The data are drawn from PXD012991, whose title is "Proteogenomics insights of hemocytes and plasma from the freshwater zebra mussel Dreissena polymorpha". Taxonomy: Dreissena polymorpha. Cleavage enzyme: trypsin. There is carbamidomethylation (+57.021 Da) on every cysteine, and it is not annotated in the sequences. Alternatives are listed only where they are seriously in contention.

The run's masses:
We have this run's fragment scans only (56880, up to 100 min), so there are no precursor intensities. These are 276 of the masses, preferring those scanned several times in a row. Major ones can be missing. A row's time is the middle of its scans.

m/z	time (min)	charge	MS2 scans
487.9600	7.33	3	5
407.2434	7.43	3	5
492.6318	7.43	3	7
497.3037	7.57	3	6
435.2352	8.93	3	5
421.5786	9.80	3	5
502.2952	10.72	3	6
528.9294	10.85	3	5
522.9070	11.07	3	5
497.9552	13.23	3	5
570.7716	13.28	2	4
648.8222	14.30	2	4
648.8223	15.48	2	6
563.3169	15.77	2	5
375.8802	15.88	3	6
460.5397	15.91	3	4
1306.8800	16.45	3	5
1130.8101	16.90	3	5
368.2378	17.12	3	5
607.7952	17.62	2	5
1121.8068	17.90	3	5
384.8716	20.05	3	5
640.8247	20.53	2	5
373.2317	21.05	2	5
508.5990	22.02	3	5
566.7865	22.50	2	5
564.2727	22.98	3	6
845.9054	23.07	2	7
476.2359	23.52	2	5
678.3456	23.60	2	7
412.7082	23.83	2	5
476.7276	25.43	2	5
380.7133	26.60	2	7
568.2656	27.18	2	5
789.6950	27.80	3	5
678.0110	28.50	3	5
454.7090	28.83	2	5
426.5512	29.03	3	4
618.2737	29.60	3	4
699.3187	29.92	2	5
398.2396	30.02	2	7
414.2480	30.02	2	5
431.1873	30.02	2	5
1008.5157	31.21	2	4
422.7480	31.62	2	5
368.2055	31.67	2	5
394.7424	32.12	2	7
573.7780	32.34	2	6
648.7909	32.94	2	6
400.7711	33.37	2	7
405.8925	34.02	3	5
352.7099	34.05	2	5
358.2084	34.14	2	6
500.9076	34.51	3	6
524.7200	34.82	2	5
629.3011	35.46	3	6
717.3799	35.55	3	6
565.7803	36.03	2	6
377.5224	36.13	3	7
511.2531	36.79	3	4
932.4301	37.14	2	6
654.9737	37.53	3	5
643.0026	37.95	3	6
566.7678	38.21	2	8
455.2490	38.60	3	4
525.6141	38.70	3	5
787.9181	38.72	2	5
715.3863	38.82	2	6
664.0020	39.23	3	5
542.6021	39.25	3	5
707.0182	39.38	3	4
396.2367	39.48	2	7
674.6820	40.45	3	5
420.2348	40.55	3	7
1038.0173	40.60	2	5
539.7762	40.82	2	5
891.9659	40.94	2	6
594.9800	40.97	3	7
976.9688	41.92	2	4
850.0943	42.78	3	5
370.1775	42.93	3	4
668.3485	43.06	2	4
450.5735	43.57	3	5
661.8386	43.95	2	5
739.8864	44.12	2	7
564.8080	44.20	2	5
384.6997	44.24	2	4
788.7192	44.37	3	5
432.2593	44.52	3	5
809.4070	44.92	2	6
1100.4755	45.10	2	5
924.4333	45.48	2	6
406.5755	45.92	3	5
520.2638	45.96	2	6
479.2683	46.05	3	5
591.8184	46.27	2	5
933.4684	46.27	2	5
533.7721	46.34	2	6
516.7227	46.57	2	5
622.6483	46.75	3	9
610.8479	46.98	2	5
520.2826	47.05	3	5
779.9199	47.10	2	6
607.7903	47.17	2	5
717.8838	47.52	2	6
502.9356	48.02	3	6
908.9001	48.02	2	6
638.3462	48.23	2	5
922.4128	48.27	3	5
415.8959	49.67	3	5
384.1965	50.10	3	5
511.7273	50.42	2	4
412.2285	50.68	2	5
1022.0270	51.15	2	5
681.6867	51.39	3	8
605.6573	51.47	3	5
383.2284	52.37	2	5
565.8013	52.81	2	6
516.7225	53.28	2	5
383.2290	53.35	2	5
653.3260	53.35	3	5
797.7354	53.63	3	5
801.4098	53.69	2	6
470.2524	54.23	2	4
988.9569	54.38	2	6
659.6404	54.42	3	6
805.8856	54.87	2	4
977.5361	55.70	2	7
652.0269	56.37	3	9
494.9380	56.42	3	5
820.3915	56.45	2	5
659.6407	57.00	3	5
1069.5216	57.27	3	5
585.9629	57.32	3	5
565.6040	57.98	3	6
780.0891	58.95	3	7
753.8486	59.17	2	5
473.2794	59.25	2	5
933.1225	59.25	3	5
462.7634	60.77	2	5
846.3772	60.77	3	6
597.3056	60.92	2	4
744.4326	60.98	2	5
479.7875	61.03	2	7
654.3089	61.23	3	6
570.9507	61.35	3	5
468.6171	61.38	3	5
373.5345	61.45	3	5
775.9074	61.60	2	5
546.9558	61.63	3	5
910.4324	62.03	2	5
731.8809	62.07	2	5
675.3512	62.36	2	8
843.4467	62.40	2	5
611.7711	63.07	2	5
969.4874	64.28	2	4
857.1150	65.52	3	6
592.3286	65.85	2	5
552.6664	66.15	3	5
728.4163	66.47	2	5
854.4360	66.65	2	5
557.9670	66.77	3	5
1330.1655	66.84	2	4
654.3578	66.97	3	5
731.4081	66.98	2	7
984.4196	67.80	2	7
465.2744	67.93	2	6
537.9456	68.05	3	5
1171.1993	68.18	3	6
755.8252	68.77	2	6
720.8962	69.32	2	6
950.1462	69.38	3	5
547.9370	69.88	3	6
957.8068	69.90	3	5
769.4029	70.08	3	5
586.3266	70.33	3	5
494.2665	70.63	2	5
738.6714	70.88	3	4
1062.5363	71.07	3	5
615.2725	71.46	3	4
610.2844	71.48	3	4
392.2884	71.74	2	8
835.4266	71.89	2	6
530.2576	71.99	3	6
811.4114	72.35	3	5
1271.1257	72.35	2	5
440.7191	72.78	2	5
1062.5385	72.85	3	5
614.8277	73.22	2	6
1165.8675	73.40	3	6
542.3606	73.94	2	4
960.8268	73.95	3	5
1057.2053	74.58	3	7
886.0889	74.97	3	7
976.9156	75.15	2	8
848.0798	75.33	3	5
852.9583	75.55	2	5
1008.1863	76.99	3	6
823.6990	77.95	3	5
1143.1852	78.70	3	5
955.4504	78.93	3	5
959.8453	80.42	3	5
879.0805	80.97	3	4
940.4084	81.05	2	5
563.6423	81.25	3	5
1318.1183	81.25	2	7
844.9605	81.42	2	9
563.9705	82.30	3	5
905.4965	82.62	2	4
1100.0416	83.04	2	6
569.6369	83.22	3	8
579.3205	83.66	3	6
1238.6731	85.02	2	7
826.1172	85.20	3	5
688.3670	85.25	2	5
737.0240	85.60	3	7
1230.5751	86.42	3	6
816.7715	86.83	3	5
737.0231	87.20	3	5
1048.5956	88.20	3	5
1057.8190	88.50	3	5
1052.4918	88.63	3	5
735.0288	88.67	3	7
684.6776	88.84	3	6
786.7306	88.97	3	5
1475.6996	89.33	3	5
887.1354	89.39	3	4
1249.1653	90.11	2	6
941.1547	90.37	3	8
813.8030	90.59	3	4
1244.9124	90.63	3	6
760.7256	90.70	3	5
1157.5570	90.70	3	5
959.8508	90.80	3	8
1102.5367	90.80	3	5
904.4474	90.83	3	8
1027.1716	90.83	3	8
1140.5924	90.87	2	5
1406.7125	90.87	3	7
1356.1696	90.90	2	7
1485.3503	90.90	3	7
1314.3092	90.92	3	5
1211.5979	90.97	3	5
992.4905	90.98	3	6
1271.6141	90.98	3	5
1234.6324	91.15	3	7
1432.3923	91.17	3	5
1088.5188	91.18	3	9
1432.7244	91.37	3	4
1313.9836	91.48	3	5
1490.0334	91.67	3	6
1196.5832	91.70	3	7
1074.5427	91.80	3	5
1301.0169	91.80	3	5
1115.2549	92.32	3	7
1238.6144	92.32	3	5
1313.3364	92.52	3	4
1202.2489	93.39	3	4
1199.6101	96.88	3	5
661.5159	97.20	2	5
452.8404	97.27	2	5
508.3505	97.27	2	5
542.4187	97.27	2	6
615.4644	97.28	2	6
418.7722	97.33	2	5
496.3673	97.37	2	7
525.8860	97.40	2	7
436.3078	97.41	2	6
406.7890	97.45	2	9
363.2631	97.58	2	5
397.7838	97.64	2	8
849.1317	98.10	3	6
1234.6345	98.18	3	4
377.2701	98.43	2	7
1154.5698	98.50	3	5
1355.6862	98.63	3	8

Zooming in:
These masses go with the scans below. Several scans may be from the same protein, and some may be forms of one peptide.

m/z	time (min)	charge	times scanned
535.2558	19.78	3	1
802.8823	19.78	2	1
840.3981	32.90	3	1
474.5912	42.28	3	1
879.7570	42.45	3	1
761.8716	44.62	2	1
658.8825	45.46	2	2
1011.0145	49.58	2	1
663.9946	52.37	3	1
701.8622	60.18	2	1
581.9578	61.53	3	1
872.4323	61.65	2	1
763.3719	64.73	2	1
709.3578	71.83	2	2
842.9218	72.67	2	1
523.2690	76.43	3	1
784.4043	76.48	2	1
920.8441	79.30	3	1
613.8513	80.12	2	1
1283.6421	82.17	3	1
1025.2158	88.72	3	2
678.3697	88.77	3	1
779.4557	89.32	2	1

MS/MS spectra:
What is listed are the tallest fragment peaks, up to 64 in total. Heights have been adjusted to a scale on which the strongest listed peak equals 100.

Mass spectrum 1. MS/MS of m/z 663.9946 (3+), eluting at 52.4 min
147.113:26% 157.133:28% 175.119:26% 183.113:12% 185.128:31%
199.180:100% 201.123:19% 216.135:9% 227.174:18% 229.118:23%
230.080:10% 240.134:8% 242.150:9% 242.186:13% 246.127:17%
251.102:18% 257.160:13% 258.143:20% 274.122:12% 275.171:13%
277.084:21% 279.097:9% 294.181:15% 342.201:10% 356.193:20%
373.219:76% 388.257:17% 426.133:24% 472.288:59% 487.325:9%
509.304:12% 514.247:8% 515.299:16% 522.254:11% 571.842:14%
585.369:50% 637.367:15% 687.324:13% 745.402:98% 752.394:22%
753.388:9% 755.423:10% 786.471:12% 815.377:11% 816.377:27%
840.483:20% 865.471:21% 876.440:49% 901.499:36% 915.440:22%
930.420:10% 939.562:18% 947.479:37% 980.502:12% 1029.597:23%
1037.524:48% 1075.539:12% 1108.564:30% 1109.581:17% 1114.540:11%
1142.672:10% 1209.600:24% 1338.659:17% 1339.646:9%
Fragment matches:
m/z 175.119: y(1)
m/z 201.123: a(2)
m/z 229.118: b(2)
m/z 356.193: y(3)-NH3
m/z 373.219: y(3)
m/z 472.288: y(4)
m/z 522.254: b(9)²⁺
m/z 585.369: y(5)
m/z 687.324: b(6)
m/z 745.402: y(6)
m/z 816.377: b(7)
m/z 876.440: y(7)
m/z 915.440: b(8)
m/z 947.479: y(8)
m/z 1075.539: y(9)
m/z 1114.540: b(10)
Matches:
1. IDTNKDEVQAMCIVPTR - 99%
Source protein: RNA helicase (DPMN_150876, A0A9D4J6E5)
Apparently also in the isolation window: LIDYM[Oxidation]ETAGDIDQSKFK (3+, m/z 663.99): y(1) 147.113, b(2) 227.174, y(2) 294.181, b(3) 342.201, y(4) 509.304, y(5) 637.367, y(6) 752.394, y(8) 980.502, y(9) 1037.524, y(10) 1108.564, y(12) 1338.659

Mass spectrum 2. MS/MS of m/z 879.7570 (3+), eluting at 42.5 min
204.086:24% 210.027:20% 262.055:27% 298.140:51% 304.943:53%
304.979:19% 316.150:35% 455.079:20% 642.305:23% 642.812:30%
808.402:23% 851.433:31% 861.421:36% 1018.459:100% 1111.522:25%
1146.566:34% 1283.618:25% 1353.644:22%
Fragment matches:
m/z 298.140: b(3)-H2O
m/z 316.150: b(3)
m/z 642.305: y(11)²⁺
m/z 642.812: y(11)²⁺ 13C
m/z 1018.459: y(9)
m/z 1111.522: y(20)²⁺
m/z 1146.566: y(10)
m/z 1283.618: y(11)
m/z 1353.644: b(13)
Matches:
1. VDTVMNHASLAVDHKGDVNDQGWK selected as M+1 - 60%
2. anything else - 40%
Source protein: RNA helicase (DPMN_150876, A0A9D4J6E5), if the peptide is right

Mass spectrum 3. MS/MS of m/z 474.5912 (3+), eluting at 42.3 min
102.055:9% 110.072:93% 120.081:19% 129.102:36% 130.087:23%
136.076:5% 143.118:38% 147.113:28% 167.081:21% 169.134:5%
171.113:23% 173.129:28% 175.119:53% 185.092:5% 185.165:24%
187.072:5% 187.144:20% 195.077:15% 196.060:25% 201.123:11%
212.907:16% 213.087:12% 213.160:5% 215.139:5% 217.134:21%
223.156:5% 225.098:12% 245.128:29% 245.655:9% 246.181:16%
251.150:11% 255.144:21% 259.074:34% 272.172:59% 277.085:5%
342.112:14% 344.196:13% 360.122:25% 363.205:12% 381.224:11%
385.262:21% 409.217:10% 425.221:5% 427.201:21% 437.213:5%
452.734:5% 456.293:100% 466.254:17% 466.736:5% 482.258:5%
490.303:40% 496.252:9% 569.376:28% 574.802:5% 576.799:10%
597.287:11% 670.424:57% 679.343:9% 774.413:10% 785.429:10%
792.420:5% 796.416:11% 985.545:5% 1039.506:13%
Fragment matches:
m/z 102.055: E immonium
m/z 120.081: F immonium
m/z 129.102: y(1)-H2O
m/z 130.087: y(1)-NH3
m/z 143.118: a(2)
m/z 147.113: y(1)
m/z 171.113: b(2)
m/z 482.258: y(4)
m/z 576.799: y(10)²⁺
m/z 597.287: y(5)
m/z 796.416: y(7)
m/z 1039.506: y(9)
Matches:
1. VAVLNEAKDSFTK - 90%
Source protein: Vacuolar protein sorting-associated protein 16 homolog (DPMN_074824, A0A9D3YFQ0)

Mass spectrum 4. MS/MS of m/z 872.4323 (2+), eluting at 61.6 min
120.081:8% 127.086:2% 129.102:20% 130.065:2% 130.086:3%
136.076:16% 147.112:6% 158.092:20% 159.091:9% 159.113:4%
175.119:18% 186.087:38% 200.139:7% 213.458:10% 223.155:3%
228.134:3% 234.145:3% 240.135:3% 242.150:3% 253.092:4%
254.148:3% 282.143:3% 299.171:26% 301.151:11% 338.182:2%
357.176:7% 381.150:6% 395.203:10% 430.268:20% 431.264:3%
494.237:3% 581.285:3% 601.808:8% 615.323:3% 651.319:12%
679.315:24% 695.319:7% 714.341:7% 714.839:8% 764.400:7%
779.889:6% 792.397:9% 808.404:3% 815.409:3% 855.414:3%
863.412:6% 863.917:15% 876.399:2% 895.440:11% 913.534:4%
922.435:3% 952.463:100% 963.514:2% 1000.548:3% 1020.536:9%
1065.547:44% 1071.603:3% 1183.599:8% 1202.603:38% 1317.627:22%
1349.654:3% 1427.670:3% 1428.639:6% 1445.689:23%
Fragment matches:
m/z 136.076: Y immonium
m/z 158.092: a(2)
m/z 159.091: W immonium
m/z 175.119: y(1)
m/z 186.087: b(2)
m/z 200.139: internal-LN-CO
m/z 228.134: internal-LN
m/z 242.150: internal-IQ
m/z 253.092: internal-DH
m/z 282.143: b(3)-NH3
m/z 299.171: b(3)
m/z 338.182: y(2)
m/z 357.176: internal-IQD
m/z 381.150: internal-QDH
m/z 395.203: y(3)
m/z 494.237: internal-IQDH
m/z 581.285: y(4)
m/z 601.808: y(10)²⁺
m/z 651.319: a(6)
m/z 679.315: b(6)
m/z 695.319: y(5)
m/z 714.341: y(12)-H2O²⁺
m/z 714.839: y(12)-NH3²⁺
m/z 764.400: a(7)
m/z 779.889: y(13)²⁺
m/z 792.397: b(7)
m/z 808.404: y(6)
m/z 815.409: y(14)²⁺
m/z 863.917: parent-NH3²⁺
m/z 895.440: y(7)
m/z 952.463: y(8)
m/z 1065.547: y(9)
m/z 1202.603: y(10)
m/z 1317.627: y(11)
m/z 1349.654: b(12)
m/z 1427.670: y(12)-H2O
m/z 1445.689: y(12)
Matches:
1. NAIQDHIGSLNWGYR - 99%
Source protein: Uncharacterized protein (DPMN_121039, A0A9D4JP42)

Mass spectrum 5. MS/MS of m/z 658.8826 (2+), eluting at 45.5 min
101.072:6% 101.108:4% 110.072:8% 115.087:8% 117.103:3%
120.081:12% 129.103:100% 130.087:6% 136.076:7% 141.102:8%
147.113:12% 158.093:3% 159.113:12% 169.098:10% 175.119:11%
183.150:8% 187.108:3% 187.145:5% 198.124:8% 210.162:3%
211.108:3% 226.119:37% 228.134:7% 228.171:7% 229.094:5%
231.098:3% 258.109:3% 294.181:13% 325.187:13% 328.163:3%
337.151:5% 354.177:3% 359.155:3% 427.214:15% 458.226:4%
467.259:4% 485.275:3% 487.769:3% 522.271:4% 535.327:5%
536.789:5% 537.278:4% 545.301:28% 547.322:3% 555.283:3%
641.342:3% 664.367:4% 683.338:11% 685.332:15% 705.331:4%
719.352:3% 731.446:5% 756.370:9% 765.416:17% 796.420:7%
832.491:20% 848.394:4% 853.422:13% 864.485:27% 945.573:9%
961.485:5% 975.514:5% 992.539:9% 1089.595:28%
Fragment matches:
m/z 101.072: Q immonium
m/z 101.108: a(1)
m/z 120.081: F immonium
m/z 129.103: y(1)-H2O
m/z 130.087: y(1)-NH3
m/z 147.113: y(1)
m/z 210.162: b(2)-H2O
m/z 228.171: b(2)
m/z 294.181: y(2)
m/z 325.187: internal-VPQ
m/z 359.155: internal-TEQ
m/z 458.226: internal-QVTE
m/z 487.769: y(8)-H2O²⁺
m/z 535.327: y(4)
m/z 536.789: y(9)-NH3²⁺
m/z 545.301: y(9)²⁺
m/z 664.367: y(5)
m/z 683.338: internal-PQVTEQ
m/z 765.416: y(6)
m/z 864.485: y(7)
m/z 975.514: y(8)-NH3
m/z 992.539: y(8)
m/z 1089.595: y(9)
Matches:
1. KVPQVTEQIFK - 99%
Source protein: Vacuolar protein sorting-associated protein 16 homolog (DPMN_074824, A0A9D3YFQ0)

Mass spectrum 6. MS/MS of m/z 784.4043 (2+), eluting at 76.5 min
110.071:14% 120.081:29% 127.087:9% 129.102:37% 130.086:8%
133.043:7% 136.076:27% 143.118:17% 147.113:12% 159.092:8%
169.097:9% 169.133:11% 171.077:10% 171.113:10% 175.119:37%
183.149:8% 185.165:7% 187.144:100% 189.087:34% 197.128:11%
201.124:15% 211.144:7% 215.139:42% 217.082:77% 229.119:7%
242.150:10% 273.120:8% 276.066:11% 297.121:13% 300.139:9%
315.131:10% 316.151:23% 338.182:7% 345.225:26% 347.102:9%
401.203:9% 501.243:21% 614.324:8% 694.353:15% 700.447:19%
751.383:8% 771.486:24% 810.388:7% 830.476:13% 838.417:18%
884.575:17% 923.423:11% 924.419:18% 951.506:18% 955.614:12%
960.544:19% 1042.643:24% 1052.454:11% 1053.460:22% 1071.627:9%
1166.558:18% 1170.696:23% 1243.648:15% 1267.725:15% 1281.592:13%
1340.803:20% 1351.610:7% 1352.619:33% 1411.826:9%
Fragment matches:
m/z 110.071: H immonium
m/z 175.119: y(1)
m/z 273.120: y(2)-NH3
m/z 501.243: y(4)
m/z 614.324: y(5)
m/z 751.383: y(6)
m/z 838.417: y(7)
m/z 951.506: y(8)
Matches:
1. GMLDSIISHLPNDR - 90%
Source protein: RNA helicase (DPMN_150876, A0A9D4J6E5)
Apparently also in the isolation window: SEVACDYNAGLQSALAGLINRK (3+, m/z 784.07): y(1) 147.113, b(2) 217.082, b(3) 316.151, y(6) 700.447, y(7) 771.486, y(10) 1042.643, y(11) 1170.696, y(13) 1340.803

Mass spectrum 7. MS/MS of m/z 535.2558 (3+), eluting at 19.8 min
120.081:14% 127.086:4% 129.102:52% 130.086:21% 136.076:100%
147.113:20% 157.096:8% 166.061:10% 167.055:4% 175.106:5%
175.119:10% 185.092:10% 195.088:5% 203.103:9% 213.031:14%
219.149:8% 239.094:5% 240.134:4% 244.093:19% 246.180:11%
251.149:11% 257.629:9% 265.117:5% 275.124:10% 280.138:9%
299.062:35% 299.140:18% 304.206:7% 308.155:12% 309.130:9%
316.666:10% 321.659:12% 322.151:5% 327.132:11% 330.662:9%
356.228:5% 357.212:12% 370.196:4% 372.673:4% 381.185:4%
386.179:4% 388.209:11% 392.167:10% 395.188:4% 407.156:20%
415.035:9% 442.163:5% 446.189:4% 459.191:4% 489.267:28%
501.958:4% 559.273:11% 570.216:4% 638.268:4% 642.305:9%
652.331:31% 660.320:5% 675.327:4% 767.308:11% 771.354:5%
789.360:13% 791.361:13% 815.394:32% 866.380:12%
Fragment matches:
m/z 129.102: y(1)-H2O
m/z 130.086: y(1)-NH3
m/z 136.076: Y immonium
m/z 147.113: y(1)
m/z 195.088: internal-HG
m/z 244.093: internal-DQ
m/z 246.180: y(2)
m/z 251.149: b(2)
m/z 275.124: internal-HH
m/z 280.138: b(5)²⁺
m/z 299.140: internal-YY-CO
m/z 309.130: internal-HGN
m/z 321.659: b(6)-H2O²⁺
m/z 322.151: b(6)-NH3²⁺
m/z 327.132: internal-YY
m/z 330.662: b(6)²⁺
m/z 356.228: y(3)-H2O
m/z 357.212: y(3)-NH3
m/z 370.196: b(3)-H2O
m/z 386.179: b(7)-H2O²⁺
m/z 388.209: b(3)
m/z 395.188: b(7)²⁺
m/z 407.156: internal-YDQ
m/z 442.163: internal-YYD
m/z 446.189: internal-HHGN
m/z 489.267: y(4)
m/z 559.273: b(5)
m/z 570.216: internal-YYDQ
m/z 642.305: b(6)-H2O
m/z 652.331: y(5)
m/z 660.320: b(6)
m/z 771.354: b(7)-H2O
m/z 789.360: b(7)
m/z 815.394: y(6)
Matches:
1. IHHGNTEYYDQVK - 99%
Source protein: Uncharacterized protein (DPMN_057000, A0A9D4CUC2)

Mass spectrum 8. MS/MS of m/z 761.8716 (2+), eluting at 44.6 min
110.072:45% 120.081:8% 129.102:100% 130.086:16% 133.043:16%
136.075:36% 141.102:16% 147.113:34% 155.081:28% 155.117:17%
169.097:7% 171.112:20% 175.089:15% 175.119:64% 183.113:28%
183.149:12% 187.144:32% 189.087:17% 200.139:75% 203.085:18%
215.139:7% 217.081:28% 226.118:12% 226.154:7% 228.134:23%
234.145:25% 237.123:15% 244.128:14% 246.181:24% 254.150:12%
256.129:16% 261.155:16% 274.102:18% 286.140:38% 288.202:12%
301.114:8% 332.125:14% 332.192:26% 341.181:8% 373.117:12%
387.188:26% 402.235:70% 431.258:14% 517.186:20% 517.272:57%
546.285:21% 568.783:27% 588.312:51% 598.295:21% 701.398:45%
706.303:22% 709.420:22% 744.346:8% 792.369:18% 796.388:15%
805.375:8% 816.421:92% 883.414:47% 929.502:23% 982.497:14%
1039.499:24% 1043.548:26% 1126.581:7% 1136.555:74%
Fragment matches:
m/z 129.102: y(1)-H2O
m/z 130.086: y(1)-NH3
m/z 136.075: Y immonium
m/z 147.113: y(1)
m/z 171.112: b(2)
m/z 244.128: y(2)-NH3
m/z 254.150: internal-PGV
m/z 256.129: internal-TPG
m/z 261.155: y(2)
m/z 274.102: internal-GDT
m/z 286.140: b(3)
m/z 332.192: y(3)
m/z 341.181: internal-PGVS
m/z 387.188: b(4)
m/z 431.258: y(4)
m/z 546.285: y(5)
m/z 568.783: y(11)²⁺
m/z 796.388: y(7)
m/z 883.414: y(8)
m/z 982.497: y(9)
m/z 1039.499: y(10)
m/z 1136.555: y(11)
Matches:
1. LGDTPGVSYSDVANK - 99%
Source protein: Vacuolar protein sorting-associated protein 16 homolog (DPMN_074824, A0A9D3YFQ0)

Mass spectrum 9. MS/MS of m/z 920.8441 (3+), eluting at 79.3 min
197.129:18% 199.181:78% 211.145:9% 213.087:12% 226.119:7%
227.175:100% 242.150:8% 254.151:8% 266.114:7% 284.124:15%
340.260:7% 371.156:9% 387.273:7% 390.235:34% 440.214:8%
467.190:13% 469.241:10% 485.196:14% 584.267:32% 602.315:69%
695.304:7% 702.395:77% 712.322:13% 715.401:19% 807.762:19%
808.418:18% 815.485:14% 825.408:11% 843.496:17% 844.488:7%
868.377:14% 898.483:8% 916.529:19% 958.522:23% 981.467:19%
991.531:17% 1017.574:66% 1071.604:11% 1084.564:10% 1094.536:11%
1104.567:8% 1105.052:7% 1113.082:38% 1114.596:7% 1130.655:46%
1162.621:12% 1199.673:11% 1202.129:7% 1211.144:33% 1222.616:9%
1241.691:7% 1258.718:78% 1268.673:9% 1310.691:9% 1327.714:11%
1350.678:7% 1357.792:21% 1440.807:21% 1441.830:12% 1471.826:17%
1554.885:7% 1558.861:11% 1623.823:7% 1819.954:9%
Fragment matches:
m/z 197.129: internal-PV
m/z 199.181: a(2)
m/z 211.145: internal-IP
m/z 213.087: internal-PD
m/z 227.175: b(2)
m/z 242.150: internal-QI
m/z 254.151: internal-PVG
m/z 340.260: b(3)
m/z 390.235: y(4)
m/z 440.214: internal-PVGGE
m/z 602.315: y(6)
m/z 715.401: y(7)
m/z 807.762: y(23)³⁺
m/z 843.496: y(8)
m/z 958.522: y(9)
m/z 991.531: y(18)²⁺
m/z 1071.604: y(10)
m/z 1084.564: y(20)²⁺
m/z 1104.567: y(21)-NH3²⁺
m/z 1113.082: y(21)²⁺
m/z 1162.621: y(22)²⁺
m/z 1199.673: y(11)
m/z 1202.129: y(23)-H2O²⁺
m/z 1211.144: y(23)²⁺
m/z 1310.691: y(12)-NH3
m/z 1327.714: y(12)
m/z 1440.807: y(13)
Matches:
1. LIIPVGGEGENQILQQIDKLPDGSVK - 99%
Source protein: Protein-L-isoaspartate O-methyltransferase (DPMN_094080, A0A9D4L5F6)

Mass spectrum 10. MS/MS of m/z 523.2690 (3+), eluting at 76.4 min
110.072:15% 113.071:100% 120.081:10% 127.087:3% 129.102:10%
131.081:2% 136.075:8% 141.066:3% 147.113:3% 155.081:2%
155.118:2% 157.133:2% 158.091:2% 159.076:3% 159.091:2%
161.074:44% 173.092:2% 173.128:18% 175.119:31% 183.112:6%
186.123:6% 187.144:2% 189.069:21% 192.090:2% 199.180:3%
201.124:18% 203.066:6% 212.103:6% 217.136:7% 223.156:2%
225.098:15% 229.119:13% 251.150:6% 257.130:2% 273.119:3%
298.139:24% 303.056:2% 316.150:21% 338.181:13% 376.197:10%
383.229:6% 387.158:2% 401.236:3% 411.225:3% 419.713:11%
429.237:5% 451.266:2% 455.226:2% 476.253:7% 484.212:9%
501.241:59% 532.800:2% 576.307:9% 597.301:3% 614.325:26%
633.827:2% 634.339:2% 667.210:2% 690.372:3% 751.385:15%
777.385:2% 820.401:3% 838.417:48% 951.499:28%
The same neutral mass as scan 6, at another charge and at about the same time. Shared peaks include scan 6's y(1), y(4), y(5), y(6), y(7) and y(8).
Fragment matches:
m/z 110.072: H immonium
m/z 158.091: y(1)-NH3
m/z 161.074: a(2)
m/z 173.128: internal-SI-CO
m/z 175.119: y(1)
m/z 183.112: internal-SI-H2O
m/z 189.069: b(2)
m/z 201.124: internal-SI
m/z 203.066: internal-DS
m/z 212.103: internal-PN
m/z 223.156: internal-HL-CO
m/z 225.098: internal-SH
m/z 229.119: internal-LD
m/z 251.150: internal-HL
m/z 273.119: y(2)-NH3
m/z 298.139: internal-LDS-H2O
m/z 316.150: internal-LDS
m/z 338.181: internal-ISH
m/z 376.197: y(6)²⁺
m/z 387.158: y(3)-NH3
m/z 419.713: y(7)²⁺
m/z 429.237: internal-LDSI
m/z 451.266: internal-IISH
m/z 476.253: y(8)²⁺
m/z 484.212: y(4)-NH3
m/z 501.241: y(4)
m/z 532.800: y(9)²⁺
m/z 576.307: y(10)²⁺
m/z 597.301: y(5)-NH3
m/z 614.325: y(5)
m/z 633.827: y(11)²⁺
m/z 690.372: y(12)²⁺
m/z 751.385: y(6)
m/z 820.401: y(7)-H2O
m/z 838.417: y(7)
m/z 951.499: y(8)
Matches:
1. GMLDSIISHLPNDR - 99%
Source protein: RNA helicase (DPMN_150876, A0A9D4J6E5)

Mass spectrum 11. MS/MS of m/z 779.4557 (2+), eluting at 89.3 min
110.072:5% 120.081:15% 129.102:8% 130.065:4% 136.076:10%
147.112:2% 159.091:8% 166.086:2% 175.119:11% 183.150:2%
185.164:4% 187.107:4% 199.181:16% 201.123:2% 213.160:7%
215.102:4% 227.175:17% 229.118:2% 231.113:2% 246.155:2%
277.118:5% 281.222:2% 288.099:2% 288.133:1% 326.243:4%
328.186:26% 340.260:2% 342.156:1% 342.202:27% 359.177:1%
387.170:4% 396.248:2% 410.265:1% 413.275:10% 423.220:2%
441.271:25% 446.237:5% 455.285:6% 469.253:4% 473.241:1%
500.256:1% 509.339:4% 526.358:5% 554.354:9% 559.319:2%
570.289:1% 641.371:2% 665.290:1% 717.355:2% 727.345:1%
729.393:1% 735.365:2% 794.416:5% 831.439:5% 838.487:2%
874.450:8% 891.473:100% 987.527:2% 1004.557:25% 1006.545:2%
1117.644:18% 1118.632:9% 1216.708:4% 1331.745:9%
Fragment matches:
m/z 120.081: F immonium
m/z 175.119: y(1)
m/z 185.164: internal-VL-CO
m/z 187.107: internal-DV-CO
m/z 199.181: a(2)
m/z 201.123: internal-LD-CO
m/z 213.160: internal-VL
m/z 215.102: internal-DV
m/z 227.175: b(2)
m/z 229.118: internal-LD
m/z 277.118: internal-EF
m/z 326.243: internal-VLL
m/z 328.186: internal-LDV
m/z 342.202: b(3)
m/z 413.275: a(4)
m/z 441.271: b(4)
m/z 446.237: y(7)²⁺
m/z 469.253: y(3)
m/z 473.241: internal-PVEF
m/z 526.358: a(5)
m/z 554.354: b(5)
m/z 559.319: y(9)²⁺
m/z 570.289: internal-PPVEF
m/z 717.355: internal-PPVEFF
m/z 794.416: y(6)
m/z 874.450: y(7)-NH3
m/z 891.473: y(7)
m/z 987.527: y(8)-NH3
m/z 1004.557: y(8)
m/z 1117.644: y(9)
m/z 1216.708: y(10)
m/z 1331.745: y(11)
Matches:
1. ILDVLLPPVEFFR - 99%
Source protein: Vitellogenin domain-containing protein (DPMN_026668, A0A9D4LTV2)

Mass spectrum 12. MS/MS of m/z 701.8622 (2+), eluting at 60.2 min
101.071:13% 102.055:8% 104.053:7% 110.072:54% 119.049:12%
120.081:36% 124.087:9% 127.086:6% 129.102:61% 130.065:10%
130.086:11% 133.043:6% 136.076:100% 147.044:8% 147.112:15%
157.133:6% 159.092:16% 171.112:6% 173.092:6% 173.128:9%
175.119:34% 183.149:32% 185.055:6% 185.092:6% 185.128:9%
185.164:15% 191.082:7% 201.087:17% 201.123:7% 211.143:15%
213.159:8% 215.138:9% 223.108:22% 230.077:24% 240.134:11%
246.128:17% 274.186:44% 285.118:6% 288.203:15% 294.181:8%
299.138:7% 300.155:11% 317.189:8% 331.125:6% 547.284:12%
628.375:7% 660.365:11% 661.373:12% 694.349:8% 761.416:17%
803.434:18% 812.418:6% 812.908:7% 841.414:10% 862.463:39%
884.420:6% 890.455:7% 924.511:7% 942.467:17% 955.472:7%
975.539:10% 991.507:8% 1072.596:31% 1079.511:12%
Fragment matches:
m/z 175.119: y(1)
m/z 230.077: b(2)
m/z 274.186: y(2)
m/z 331.125: b(3)
m/z 547.284: y(5)
m/z 660.365: y(6)
m/z 761.416: y(7)
m/z 862.463: y(8)
m/z 975.539: y(9)
m/z 1072.596: y(10)
Matches:
1. DNTPITTITGDVR - 99%
Source protein: Uncharacterized protein (DPMN_057000, A0A9D4CUC2)

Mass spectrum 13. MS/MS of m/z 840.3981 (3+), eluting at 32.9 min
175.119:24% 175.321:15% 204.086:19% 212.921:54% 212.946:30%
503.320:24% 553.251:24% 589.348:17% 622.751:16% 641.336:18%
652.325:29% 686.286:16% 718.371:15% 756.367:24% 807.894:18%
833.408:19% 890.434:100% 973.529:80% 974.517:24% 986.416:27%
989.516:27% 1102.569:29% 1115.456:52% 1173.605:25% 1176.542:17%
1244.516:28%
Fragment matches:
m/z 503.320: y(4)
m/z 622.751: b(11)²⁺
m/z 641.336: b(6)
m/z 756.367: b(7)
m/z 973.529: y(10)
m/z 986.416: b(9)
m/z 1102.569: y(11)
m/z 1115.456: b(10)
m/z 1173.605: y(12)
m/z 1244.516: b(11)
Matches:
1. AQRGEVDDDEETAEGGAEGVVKEK selected as M+1 - 90%
Source protein: Casein kinase substrate phosphoprotein PP28 domain-containing protein (DPMN_035496, A0A9D4RKM8)

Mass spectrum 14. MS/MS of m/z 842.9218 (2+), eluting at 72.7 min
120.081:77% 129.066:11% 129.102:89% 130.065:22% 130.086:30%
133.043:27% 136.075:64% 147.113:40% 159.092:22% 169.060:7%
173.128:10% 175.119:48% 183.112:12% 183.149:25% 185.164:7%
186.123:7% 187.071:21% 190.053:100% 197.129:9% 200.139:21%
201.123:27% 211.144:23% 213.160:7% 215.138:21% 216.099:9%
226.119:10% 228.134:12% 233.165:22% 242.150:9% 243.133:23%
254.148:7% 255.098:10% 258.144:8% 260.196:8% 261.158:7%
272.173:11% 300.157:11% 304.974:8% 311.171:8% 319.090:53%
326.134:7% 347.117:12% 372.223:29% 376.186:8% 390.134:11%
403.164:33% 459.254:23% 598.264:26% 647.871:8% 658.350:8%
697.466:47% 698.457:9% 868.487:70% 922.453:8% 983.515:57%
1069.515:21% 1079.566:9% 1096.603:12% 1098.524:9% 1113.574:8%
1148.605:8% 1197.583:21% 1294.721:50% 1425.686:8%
Fragment matches:
m/z 129.102: y(1)-H2O
m/z 130.086: y(1)-NH3
m/z 133.043: C(cam) immonium
m/z 147.113: y(1)
m/z 159.092: W immonium
m/z 215.138: a(2)
m/z 243.133: b(2)
m/z 258.144: y(2)-NH3
m/z 372.223: y(3)
m/z 403.164: b(3)
m/z 459.254: y(4)
m/z 658.350: y(6)
m/z 868.487: y(8)
m/z 983.515: y(9)
m/z 1079.566: y(10)-NH3
m/z 1096.603: y(10)
m/z 1098.524: b(9)
m/z 1425.686: y(12)-NH3
Matches:
1. LECWIDPLAQSPQK - 99%
Source protein: Raptor N-terminal CASPase-like domain-containing protein (DPMN_026454, A0A9D4LR59)

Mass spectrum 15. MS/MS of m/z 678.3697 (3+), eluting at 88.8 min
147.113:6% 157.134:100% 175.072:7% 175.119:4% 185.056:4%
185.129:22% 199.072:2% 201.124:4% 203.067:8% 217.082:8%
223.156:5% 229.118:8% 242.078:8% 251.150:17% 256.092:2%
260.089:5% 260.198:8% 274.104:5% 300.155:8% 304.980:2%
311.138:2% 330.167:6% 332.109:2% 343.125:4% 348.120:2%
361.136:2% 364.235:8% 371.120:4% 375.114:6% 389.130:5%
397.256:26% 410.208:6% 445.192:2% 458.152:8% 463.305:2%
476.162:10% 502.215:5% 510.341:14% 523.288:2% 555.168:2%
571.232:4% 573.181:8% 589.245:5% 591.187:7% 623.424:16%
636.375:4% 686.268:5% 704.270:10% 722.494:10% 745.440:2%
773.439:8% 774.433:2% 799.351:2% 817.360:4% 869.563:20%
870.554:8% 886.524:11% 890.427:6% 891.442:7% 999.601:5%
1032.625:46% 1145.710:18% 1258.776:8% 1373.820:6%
Fragment matches:
m/z 147.113: y(1)
m/z 157.134: a(2)
m/z 175.072: internal-DS-CO
m/z 185.056: internal-DS-H2O
m/z 185.129: b(2)
m/z 199.072: internal-DT-H2O
m/z 201.124: internal-ID-CO
m/z 203.067: internal-DS
m/z 217.082: internal-DT
m/z 223.156: internal-LH-CO
m/z 229.118: internal-ID
m/z 242.078: internal-DSG-H2O
m/z 251.150: internal-LH
m/z 256.092: internal-GDT-H2O
m/z 260.089: internal-DSG
m/z 260.198: y(2)
m/z 274.104: internal-GDT
m/z 300.155: b(3)
m/z 311.138: internal-YF
m/z 330.167: internal-TDL
m/z 332.109: internal-DTD
m/z 361.136: internal-SGDT
m/z 364.235: internal-LLH
m/z 375.114: internal-DSGD
m/z 389.130: internal-GDTD
m/z 397.256: y(3)
m/z 410.208: internal-YFV
m/z 445.192: internal-DTDL
m/z 463.305: internal-VLLH
m/z 510.341: y(4)
m/z 623.424: y(5)
m/z 722.494: y(6)
m/z 869.563: y(7)
m/z 1032.625: y(8)
m/z 1145.710: y(9)
m/z 1373.820: y(11)
Matches:
1. AIDSGDTDLIYFVLLHLK - 99%
Source protein: Vacuolar protein sorting-associated protein 16 homolog (DPMN_074824, A0A9D3YFQ0)

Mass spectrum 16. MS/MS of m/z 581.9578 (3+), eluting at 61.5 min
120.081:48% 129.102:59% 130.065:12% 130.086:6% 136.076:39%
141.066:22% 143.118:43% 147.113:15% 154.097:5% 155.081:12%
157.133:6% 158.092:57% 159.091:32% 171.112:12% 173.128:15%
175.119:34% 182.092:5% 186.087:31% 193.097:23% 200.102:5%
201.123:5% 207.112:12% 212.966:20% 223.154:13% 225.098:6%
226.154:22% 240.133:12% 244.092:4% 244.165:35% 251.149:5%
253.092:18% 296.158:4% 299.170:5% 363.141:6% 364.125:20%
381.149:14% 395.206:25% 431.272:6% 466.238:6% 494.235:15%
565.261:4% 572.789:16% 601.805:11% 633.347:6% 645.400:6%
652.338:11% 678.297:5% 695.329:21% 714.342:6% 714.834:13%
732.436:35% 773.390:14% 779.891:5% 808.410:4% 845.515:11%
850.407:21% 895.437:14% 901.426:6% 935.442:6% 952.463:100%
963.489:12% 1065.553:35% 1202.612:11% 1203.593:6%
Same neutral mass as scan 4, at another charge and at about the same time. Recurring here: that scan's y(5), y(6), y(7), y(8), y(9), y(10), y(10)²⁺ and y(13)²⁺.
Fragment matches:
m/z 136.076: Y immonium
m/z 143.118: internal-IG-CO
m/z 158.092: a(2)
m/z 159.091: W immonium
m/z 171.112: internal-IG
m/z 173.128: internal-SL-CO
m/z 175.119: y(1)
m/z 186.087: b(2)
m/z 201.123: internal-SL
m/z 223.154: internal-HI-CO
m/z 225.098: internal-DH-CO
m/z 244.092: internal-QD
m/z 251.149: internal-HI
m/z 253.092: internal-DH
m/z 299.170: b(3)
m/z 381.149: internal-QDH
m/z 395.206: y(3)
m/z 494.235: internal-IQDH
m/z 601.805: y(10)²⁺
m/z 678.297: y(5)-NH3
m/z 695.329: y(5)
m/z 714.342: y(12)-H2O²⁺
m/z 714.834: y(12)-NH3²⁺
m/z 779.891: y(13)²⁺
m/z 808.410: y(6)
m/z 895.437: y(7)
m/z 935.442: y(8)-NH3
m/z 952.463: y(8)
m/z 1065.553: y(9)
m/z 1202.612: y(10)
Matches:
1. NAIQDHIGSLNWGYR - 99%
Source protein: Uncharacterized protein (DPMN_121039, A0A9D4JP42)

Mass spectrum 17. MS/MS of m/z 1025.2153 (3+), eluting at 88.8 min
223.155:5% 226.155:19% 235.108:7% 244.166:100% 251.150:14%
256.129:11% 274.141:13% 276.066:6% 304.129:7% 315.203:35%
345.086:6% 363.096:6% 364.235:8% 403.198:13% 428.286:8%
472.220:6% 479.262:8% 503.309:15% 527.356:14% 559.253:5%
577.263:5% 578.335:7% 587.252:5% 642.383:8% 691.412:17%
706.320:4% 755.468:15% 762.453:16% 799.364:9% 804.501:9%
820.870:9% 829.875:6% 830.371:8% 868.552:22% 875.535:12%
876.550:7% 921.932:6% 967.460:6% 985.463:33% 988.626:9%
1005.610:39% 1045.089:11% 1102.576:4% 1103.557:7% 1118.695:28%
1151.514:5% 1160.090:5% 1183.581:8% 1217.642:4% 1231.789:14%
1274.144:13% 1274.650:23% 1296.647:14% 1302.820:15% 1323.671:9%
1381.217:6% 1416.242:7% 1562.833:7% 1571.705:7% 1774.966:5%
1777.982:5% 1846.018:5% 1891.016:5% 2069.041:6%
Fragment matches: no ion series assigned
Matches: no reliable match

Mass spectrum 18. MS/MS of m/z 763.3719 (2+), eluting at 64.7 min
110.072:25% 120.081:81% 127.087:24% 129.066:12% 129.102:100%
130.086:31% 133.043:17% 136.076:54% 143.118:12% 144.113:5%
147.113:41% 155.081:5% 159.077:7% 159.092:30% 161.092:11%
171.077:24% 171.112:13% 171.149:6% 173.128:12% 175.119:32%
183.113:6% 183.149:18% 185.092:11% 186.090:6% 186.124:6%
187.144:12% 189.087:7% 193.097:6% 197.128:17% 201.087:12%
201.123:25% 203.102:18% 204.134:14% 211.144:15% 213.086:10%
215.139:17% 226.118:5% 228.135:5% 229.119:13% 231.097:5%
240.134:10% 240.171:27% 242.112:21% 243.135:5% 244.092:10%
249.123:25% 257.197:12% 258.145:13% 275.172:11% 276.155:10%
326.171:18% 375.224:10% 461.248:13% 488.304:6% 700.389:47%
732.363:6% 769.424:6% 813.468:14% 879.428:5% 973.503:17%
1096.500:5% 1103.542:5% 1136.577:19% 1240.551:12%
Fragment matches:
m/z 129.102: y(1)-H2O
m/z 130.086: y(1)-NH3
m/z 133.043: C(cam) immonium
m/z 136.076: Y immonium
m/z 147.113: y(1)
m/z 161.092: a(2)
m/z 171.077: b(2)-H2O
m/z 189.087: b(2)
m/z 242.112: b(3)-H2O
m/z 258.145: y(2)-H2O
m/z 276.155: y(2)
m/z 326.171: internal-LPD
m/z 375.224: y(3)
m/z 488.304: y(4)
m/z 700.389: y(6)
m/z 813.468: y(7)
m/z 973.503: y(8)
Matches:
1. TSAEYCLPDLVEK selected as M+1 - 99%
Source protein: TOG domain-containing protein (DPMN_001016, A0A9D4MJE9)

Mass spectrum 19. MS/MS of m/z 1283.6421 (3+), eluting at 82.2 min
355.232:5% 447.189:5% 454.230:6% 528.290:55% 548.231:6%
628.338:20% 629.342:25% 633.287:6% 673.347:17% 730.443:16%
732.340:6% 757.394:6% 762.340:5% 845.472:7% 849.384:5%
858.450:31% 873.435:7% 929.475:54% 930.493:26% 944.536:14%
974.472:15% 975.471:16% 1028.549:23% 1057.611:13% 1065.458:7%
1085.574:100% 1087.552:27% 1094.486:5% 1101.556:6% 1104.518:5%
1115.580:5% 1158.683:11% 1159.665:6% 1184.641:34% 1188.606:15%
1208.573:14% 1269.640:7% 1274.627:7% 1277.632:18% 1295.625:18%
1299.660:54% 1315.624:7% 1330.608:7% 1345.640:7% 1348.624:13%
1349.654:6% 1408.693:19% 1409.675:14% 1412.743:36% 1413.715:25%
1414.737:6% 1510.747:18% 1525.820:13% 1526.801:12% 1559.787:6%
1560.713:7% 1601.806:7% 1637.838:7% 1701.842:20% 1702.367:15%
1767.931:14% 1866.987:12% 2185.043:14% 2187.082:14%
Fragment matches:
m/z 355.232: internal-QLL
m/z 528.290: y(5)
m/z 629.342: y(6)
m/z 633.287: internal-PDSAYV
m/z 673.347: b(7)
m/z 757.394: y(7)
m/z 858.450: y(8)
m/z 873.435: b(9)
m/z 929.475: y(9)
m/z 974.472: b(10)
m/z 975.471: b(10) 13C
m/z 1028.549: y(10)
m/z 1085.574: y(11)
m/z 1087.552: b(11)
m/z 1184.641: y(12)
m/z 1188.606: b(12)
m/z 1274.627: b(24)²⁺
m/z 1299.660: y(13)
m/z 1330.608: b(13)-H2O
m/z 1348.624: b(13)
m/z 1412.743: y(14)
m/z 1525.820: y(15)
m/z 1560.713: b(15)
m/z 1767.931: y(17)
m/z 1866.987: y(18)
Matches:
1. TSGKDAIAETLTCPDSAYVVNQLLDVGVATQTPGAQR selected as M+2 - 98%
Source protein: Vitellogenin domain-containing protein (DPMN_026668, A0A9D4LTV2)

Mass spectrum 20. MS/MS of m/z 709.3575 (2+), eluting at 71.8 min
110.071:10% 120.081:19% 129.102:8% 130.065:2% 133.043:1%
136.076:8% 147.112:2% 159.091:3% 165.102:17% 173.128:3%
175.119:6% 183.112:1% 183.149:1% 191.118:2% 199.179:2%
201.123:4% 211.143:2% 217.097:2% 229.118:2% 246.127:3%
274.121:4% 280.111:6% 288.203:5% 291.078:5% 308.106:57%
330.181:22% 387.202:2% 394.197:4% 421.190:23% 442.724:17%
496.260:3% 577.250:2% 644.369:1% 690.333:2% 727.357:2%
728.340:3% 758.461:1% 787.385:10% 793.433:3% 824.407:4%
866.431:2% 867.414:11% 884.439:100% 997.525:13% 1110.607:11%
Fragment matches:
m/z 120.081: F immonium
m/z 133.043: C(cam) immonium
m/z 175.119: y(1)
m/z 183.149: internal-IP-CO
m/z 211.143: internal-IP
m/z 246.127: internal-CL-CO
m/z 274.121: internal-CL
m/z 280.111: a(2)
m/z 308.106: b(2)
m/z 387.202: internal-CLI
m/z 394.197: y(6)²⁺
m/z 421.190: b(3)
m/z 442.724: y(7)²⁺
m/z 577.250: y(4)
m/z 690.333: y(5)
m/z 787.385: y(6)
m/z 867.414: y(7)-NH3
m/z 884.439: y(7)
m/z 997.525: y(8)
m/z 1110.607: y(9)
Matches:
1. FCLIPPLCQNR - 75%
2. anything else - 25%

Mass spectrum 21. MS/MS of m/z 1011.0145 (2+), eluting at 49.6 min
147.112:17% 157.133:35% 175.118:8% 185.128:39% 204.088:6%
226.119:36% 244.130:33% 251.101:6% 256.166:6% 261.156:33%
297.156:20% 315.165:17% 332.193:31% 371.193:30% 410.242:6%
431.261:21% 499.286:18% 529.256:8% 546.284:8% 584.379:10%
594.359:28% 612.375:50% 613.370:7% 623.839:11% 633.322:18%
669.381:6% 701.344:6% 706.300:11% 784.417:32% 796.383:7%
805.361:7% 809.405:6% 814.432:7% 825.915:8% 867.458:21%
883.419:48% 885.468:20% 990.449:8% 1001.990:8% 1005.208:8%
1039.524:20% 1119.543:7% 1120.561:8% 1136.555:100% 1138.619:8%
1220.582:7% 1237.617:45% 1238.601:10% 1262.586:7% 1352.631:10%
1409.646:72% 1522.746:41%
Against scan 8, the neutral mass is about 498.29 Da heavier. The peaks in common include that scan's y(1), y(2), y(3), y(4), y(5), y(7), y(8) and y(11). Shifted by that mass: scan 8's b(3) to 784.417 (b(8) here), b(4) to 885.468 (b(9) here).
Fragment matches:
m/z 147.112: y(1)
m/z 157.133: a(2)
m/z 185.128: b(2)
m/z 244.130: y(2)-NH3
m/z 251.101: internal-SY
m/z 256.166: b(3)
m/z 261.156: y(2)
m/z 315.165: y(3)-NH3
m/z 332.193: y(3)
m/z 371.193: b(4)
m/z 431.261: y(4)
m/z 499.286: b(5)
m/z 529.256: y(5)-NH3
m/z 546.284: y(5)
m/z 584.379: a(6)
m/z 594.359: b(6)-H2O
m/z 612.375: b(6)
m/z 633.322: y(6)
m/z 669.381: b(7)
m/z 784.417: b(8)
m/z 796.383: y(7)
m/z 825.915: y(16)²⁺
m/z 867.458: b(9)-H2O
m/z 883.419: y(8)
m/z 885.468: b(9)
m/z 1001.990: parent-H2O²⁺
m/z 1039.524: b(11)
m/z 1119.543: y(11)-NH3
m/z 1136.555: y(11)
m/z 1138.619: b(12)
m/z 1220.582: y(12)-NH3
m/z 1237.617: y(12)
m/z 1352.631: y(13)
m/z 1409.646: y(14)
m/z 1522.746: y(15)
Matches:
1. AIADKLGDTPGVSYSDVANK - 99%
Source protein: Vacuolar protein sorting-associated protein 16 homolog (DPMN_074824, A0A9D3YFQ0)

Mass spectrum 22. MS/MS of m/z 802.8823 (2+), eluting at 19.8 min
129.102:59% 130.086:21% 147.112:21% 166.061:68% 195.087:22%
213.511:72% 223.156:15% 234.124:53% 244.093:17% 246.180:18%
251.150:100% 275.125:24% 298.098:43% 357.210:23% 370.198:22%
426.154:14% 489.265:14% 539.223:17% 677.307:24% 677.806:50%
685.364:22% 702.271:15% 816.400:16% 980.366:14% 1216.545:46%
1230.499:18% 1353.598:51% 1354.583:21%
Fragment matches:
m/z 129.102: y(1)-H2O
m/z 130.086: y(1)-NH3
m/z 147.112: y(1)
m/z 195.087: internal-HG
m/z 223.156: a(2)
m/z 244.093: internal-DQ
m/z 246.180: y(2)
m/z 251.150: b(2)
m/z 275.125: internal-HH
m/z 357.210: y(3)-NH3
m/z 370.198: b(3)-H2O
m/z 489.265: y(4)
m/z 677.307: y(11)²⁺
m/z 677.806: y(11)²⁺ 13C
m/z 1216.545: y(10)
m/z 1353.598: y(11)
Matches:
1. IHHGNTEYYDQVK selected as M+1 - 99%
Source protein: Uncharacterized protein (DPMN_057000, A0A9D4CUC2)

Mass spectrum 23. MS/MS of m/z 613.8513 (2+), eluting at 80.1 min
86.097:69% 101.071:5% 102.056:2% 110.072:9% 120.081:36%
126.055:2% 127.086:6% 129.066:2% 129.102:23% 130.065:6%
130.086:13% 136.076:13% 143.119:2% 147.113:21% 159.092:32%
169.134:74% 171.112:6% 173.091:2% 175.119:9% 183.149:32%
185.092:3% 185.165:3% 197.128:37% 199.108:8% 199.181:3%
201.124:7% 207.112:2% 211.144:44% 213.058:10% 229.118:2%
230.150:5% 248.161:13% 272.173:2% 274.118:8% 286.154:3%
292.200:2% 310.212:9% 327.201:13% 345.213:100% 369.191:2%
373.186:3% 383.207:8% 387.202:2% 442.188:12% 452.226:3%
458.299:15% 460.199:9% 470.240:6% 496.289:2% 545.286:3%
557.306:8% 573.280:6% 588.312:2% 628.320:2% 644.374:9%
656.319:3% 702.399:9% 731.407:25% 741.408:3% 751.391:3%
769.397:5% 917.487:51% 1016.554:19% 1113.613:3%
Fragment matches:
m/z 86.097: L/I immonium
m/z 129.102: y(1)-H2O
m/z 130.086: y(1)-NH3
m/z 147.113: y(1)
m/z 159.092: W immonium
m/z 169.134: internal-PV-CO
m/z 171.112: internal-PT-CO
m/z 183.149: a(2)
m/z 197.128: internal-PV
m/z 199.108: internal-PT
m/z 211.144: b(2)
m/z 230.150: y(2)-H2O
m/z 248.161: y(2)
m/z 274.118: internal-WS
m/z 286.154: internal-VW
m/z 292.200: b(3)-H2O
m/z 310.212: b(3)
m/z 327.201: y(3)-H2O
m/z 345.213: y(3)
m/z 369.191: internal-SWL-H2O
m/z 373.186: internal-VWS
m/z 383.207: internal-PVW
m/z 387.202: internal-SWL
m/z 442.188: internal-WSW-H2O
m/z 458.299: y(4)
m/z 460.199: internal-WSW
m/z 470.240: internal-PVWS
m/z 496.289: b(4)
m/z 557.306: y(9)²⁺
m/z 573.280: internal-WSWL
m/z 644.374: y(5)
m/z 656.319: internal-PVWSW
m/z 731.407: y(6)
m/z 741.408: a(6)
m/z 751.391: b(6)-H2O
m/z 769.397: b(6)
m/z 917.487: y(7)
m/z 1016.554: y(8)
m/z 1113.613: y(9)
Matches:
1. LPVWSWLPTK - 99%
Source protein: Uncharacterized protein (DPMN_097143, A0A9D4LB70)

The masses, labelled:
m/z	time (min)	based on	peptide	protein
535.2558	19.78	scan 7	IHHGNTEYYDQVK	Uncharacterized protein (A0A9D4CUC2)
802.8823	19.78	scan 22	IHHGNTEYYDQVK selected as M+1	Uncharacterized protein (A0A9D4CUC2)
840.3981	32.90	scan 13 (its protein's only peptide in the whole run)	AQRGEVDDDEETAEGGAEGVVKEK selected as M+1	Casein kinase substrate phosphoprotein PP28 domain-containing protein (A0A9D4RKM8) (rests on one peptide)
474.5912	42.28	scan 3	VAVLNEAKDSFTK	Vacuolar protein sorting-associated protein 16 homolog (A0A9D3YFQ0)
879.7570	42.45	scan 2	VDTVMNHASLAVDHKGDVNDQGWK selected as M+1 (uncertain)	RNA helicase (A0A9D4J6E5), if the peptide is right
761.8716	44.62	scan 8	LGDTPGVSYSDVANK	Vacuolar protein sorting-associated protein 16 homolog (A0A9D3YFQ0)
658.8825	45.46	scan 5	KVPQVTEQIFK	Vacuolar protein sorting-associated protein 16 homolog (A0A9D3YFQ0)
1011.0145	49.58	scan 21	AIADKLGDTPGVSYSDVANK	Vacuolar protein sorting-associated protein 16 homolog (A0A9D3YFQ0)
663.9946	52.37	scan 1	IDTNKDEVQAMCIVPTR	RNA helicase (A0A9D4J6E5)
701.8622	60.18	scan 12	DNTPITTITGDVR	Uncharacterized protein (A0A9D4CUC2)
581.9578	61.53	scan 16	NAIQDHIGSLNWGYR	Uncharacterized protein (A0A9D4JP42)
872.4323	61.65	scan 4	NAIQDHIGSLNWGYR	Uncharacterized protein (A0A9D4JP42)
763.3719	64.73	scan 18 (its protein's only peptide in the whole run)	TSAEYCLPDLVEK selected as M+1	TOG domain-containing protein (A0A9D4MJE9) (rests on one peptide)
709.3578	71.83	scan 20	FCLIPPLCQNR (uncertain)	-
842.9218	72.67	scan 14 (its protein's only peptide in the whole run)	LECWIDPLAQSPQK	Raptor N-terminal CASPase-like domain-containing protein (A0A9D4LR59) (rests on one peptide)
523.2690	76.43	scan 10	GMLDSIISHLPNDR	RNA helicase (A0A9D4J6E5)
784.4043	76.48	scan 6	GMLDSIISHLPNDR	RNA helicase (A0A9D4J6E5)
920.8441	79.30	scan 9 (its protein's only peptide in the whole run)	LIIPVGGEGENQILQQIDKLPDGSVK	Protein-L-isoaspartate O-methyltransferase (A0A9D4L5F6) (rests on one peptide)
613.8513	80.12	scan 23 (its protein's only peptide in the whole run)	LPVWSWLPTK	Uncharacterized protein (A0A9D4LB70) (rests on one peptide)
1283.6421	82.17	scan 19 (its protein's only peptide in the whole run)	TSGKDAIAETLTCPDSAYVVNQLLDVGVATQTPGAQR selected as M+2	Vitellogenin domain-containing protein (A0A9D4LTV2) (rests on one peptide)
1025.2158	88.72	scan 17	not assigned	-
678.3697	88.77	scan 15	AIDSGDTDLIYFVLLHLK	Vacuolar protein sorting-associated protein 16 homolog (A0A9D3YFQ0)
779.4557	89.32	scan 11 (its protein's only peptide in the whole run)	ILDVLLPPVEFFR	Vitellogenin domain-containing protein (A0A9D4LTV2) (rests on one peptide)

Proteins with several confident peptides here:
- Scans 1, 6 and 10: 2 peptides of RNA helicase (DPMN_150876, A0A9D4J6E5). These scans cover residues 114-130 and 213-226 of its 446 residues. Scan 2 may belong here too.
- Scans 3, 5, 8, 15 and 21: 5 peptides of Vacuolar protein sorting-associated protein 16 homolog (DPMN_074824, A0A9D3YFQ0). These scans cover residues 316-326, 491-510, 550-567 and 632-644 of its 652 residues.
- Scans 7, 12 and 22: 2 peptides of Uncharacterized protein (DPMN_057000, A0A9D4CUC2). These scans cover residues 54-66 and 201-213 of its 267 residues.
- Scans 11 and 19: 2 peptides of Vitellogenin domain-containing protein (DPMN_026668, A0A9D4LTV2). These scans cover residues 332-368 and 696-708 of its 886 residues.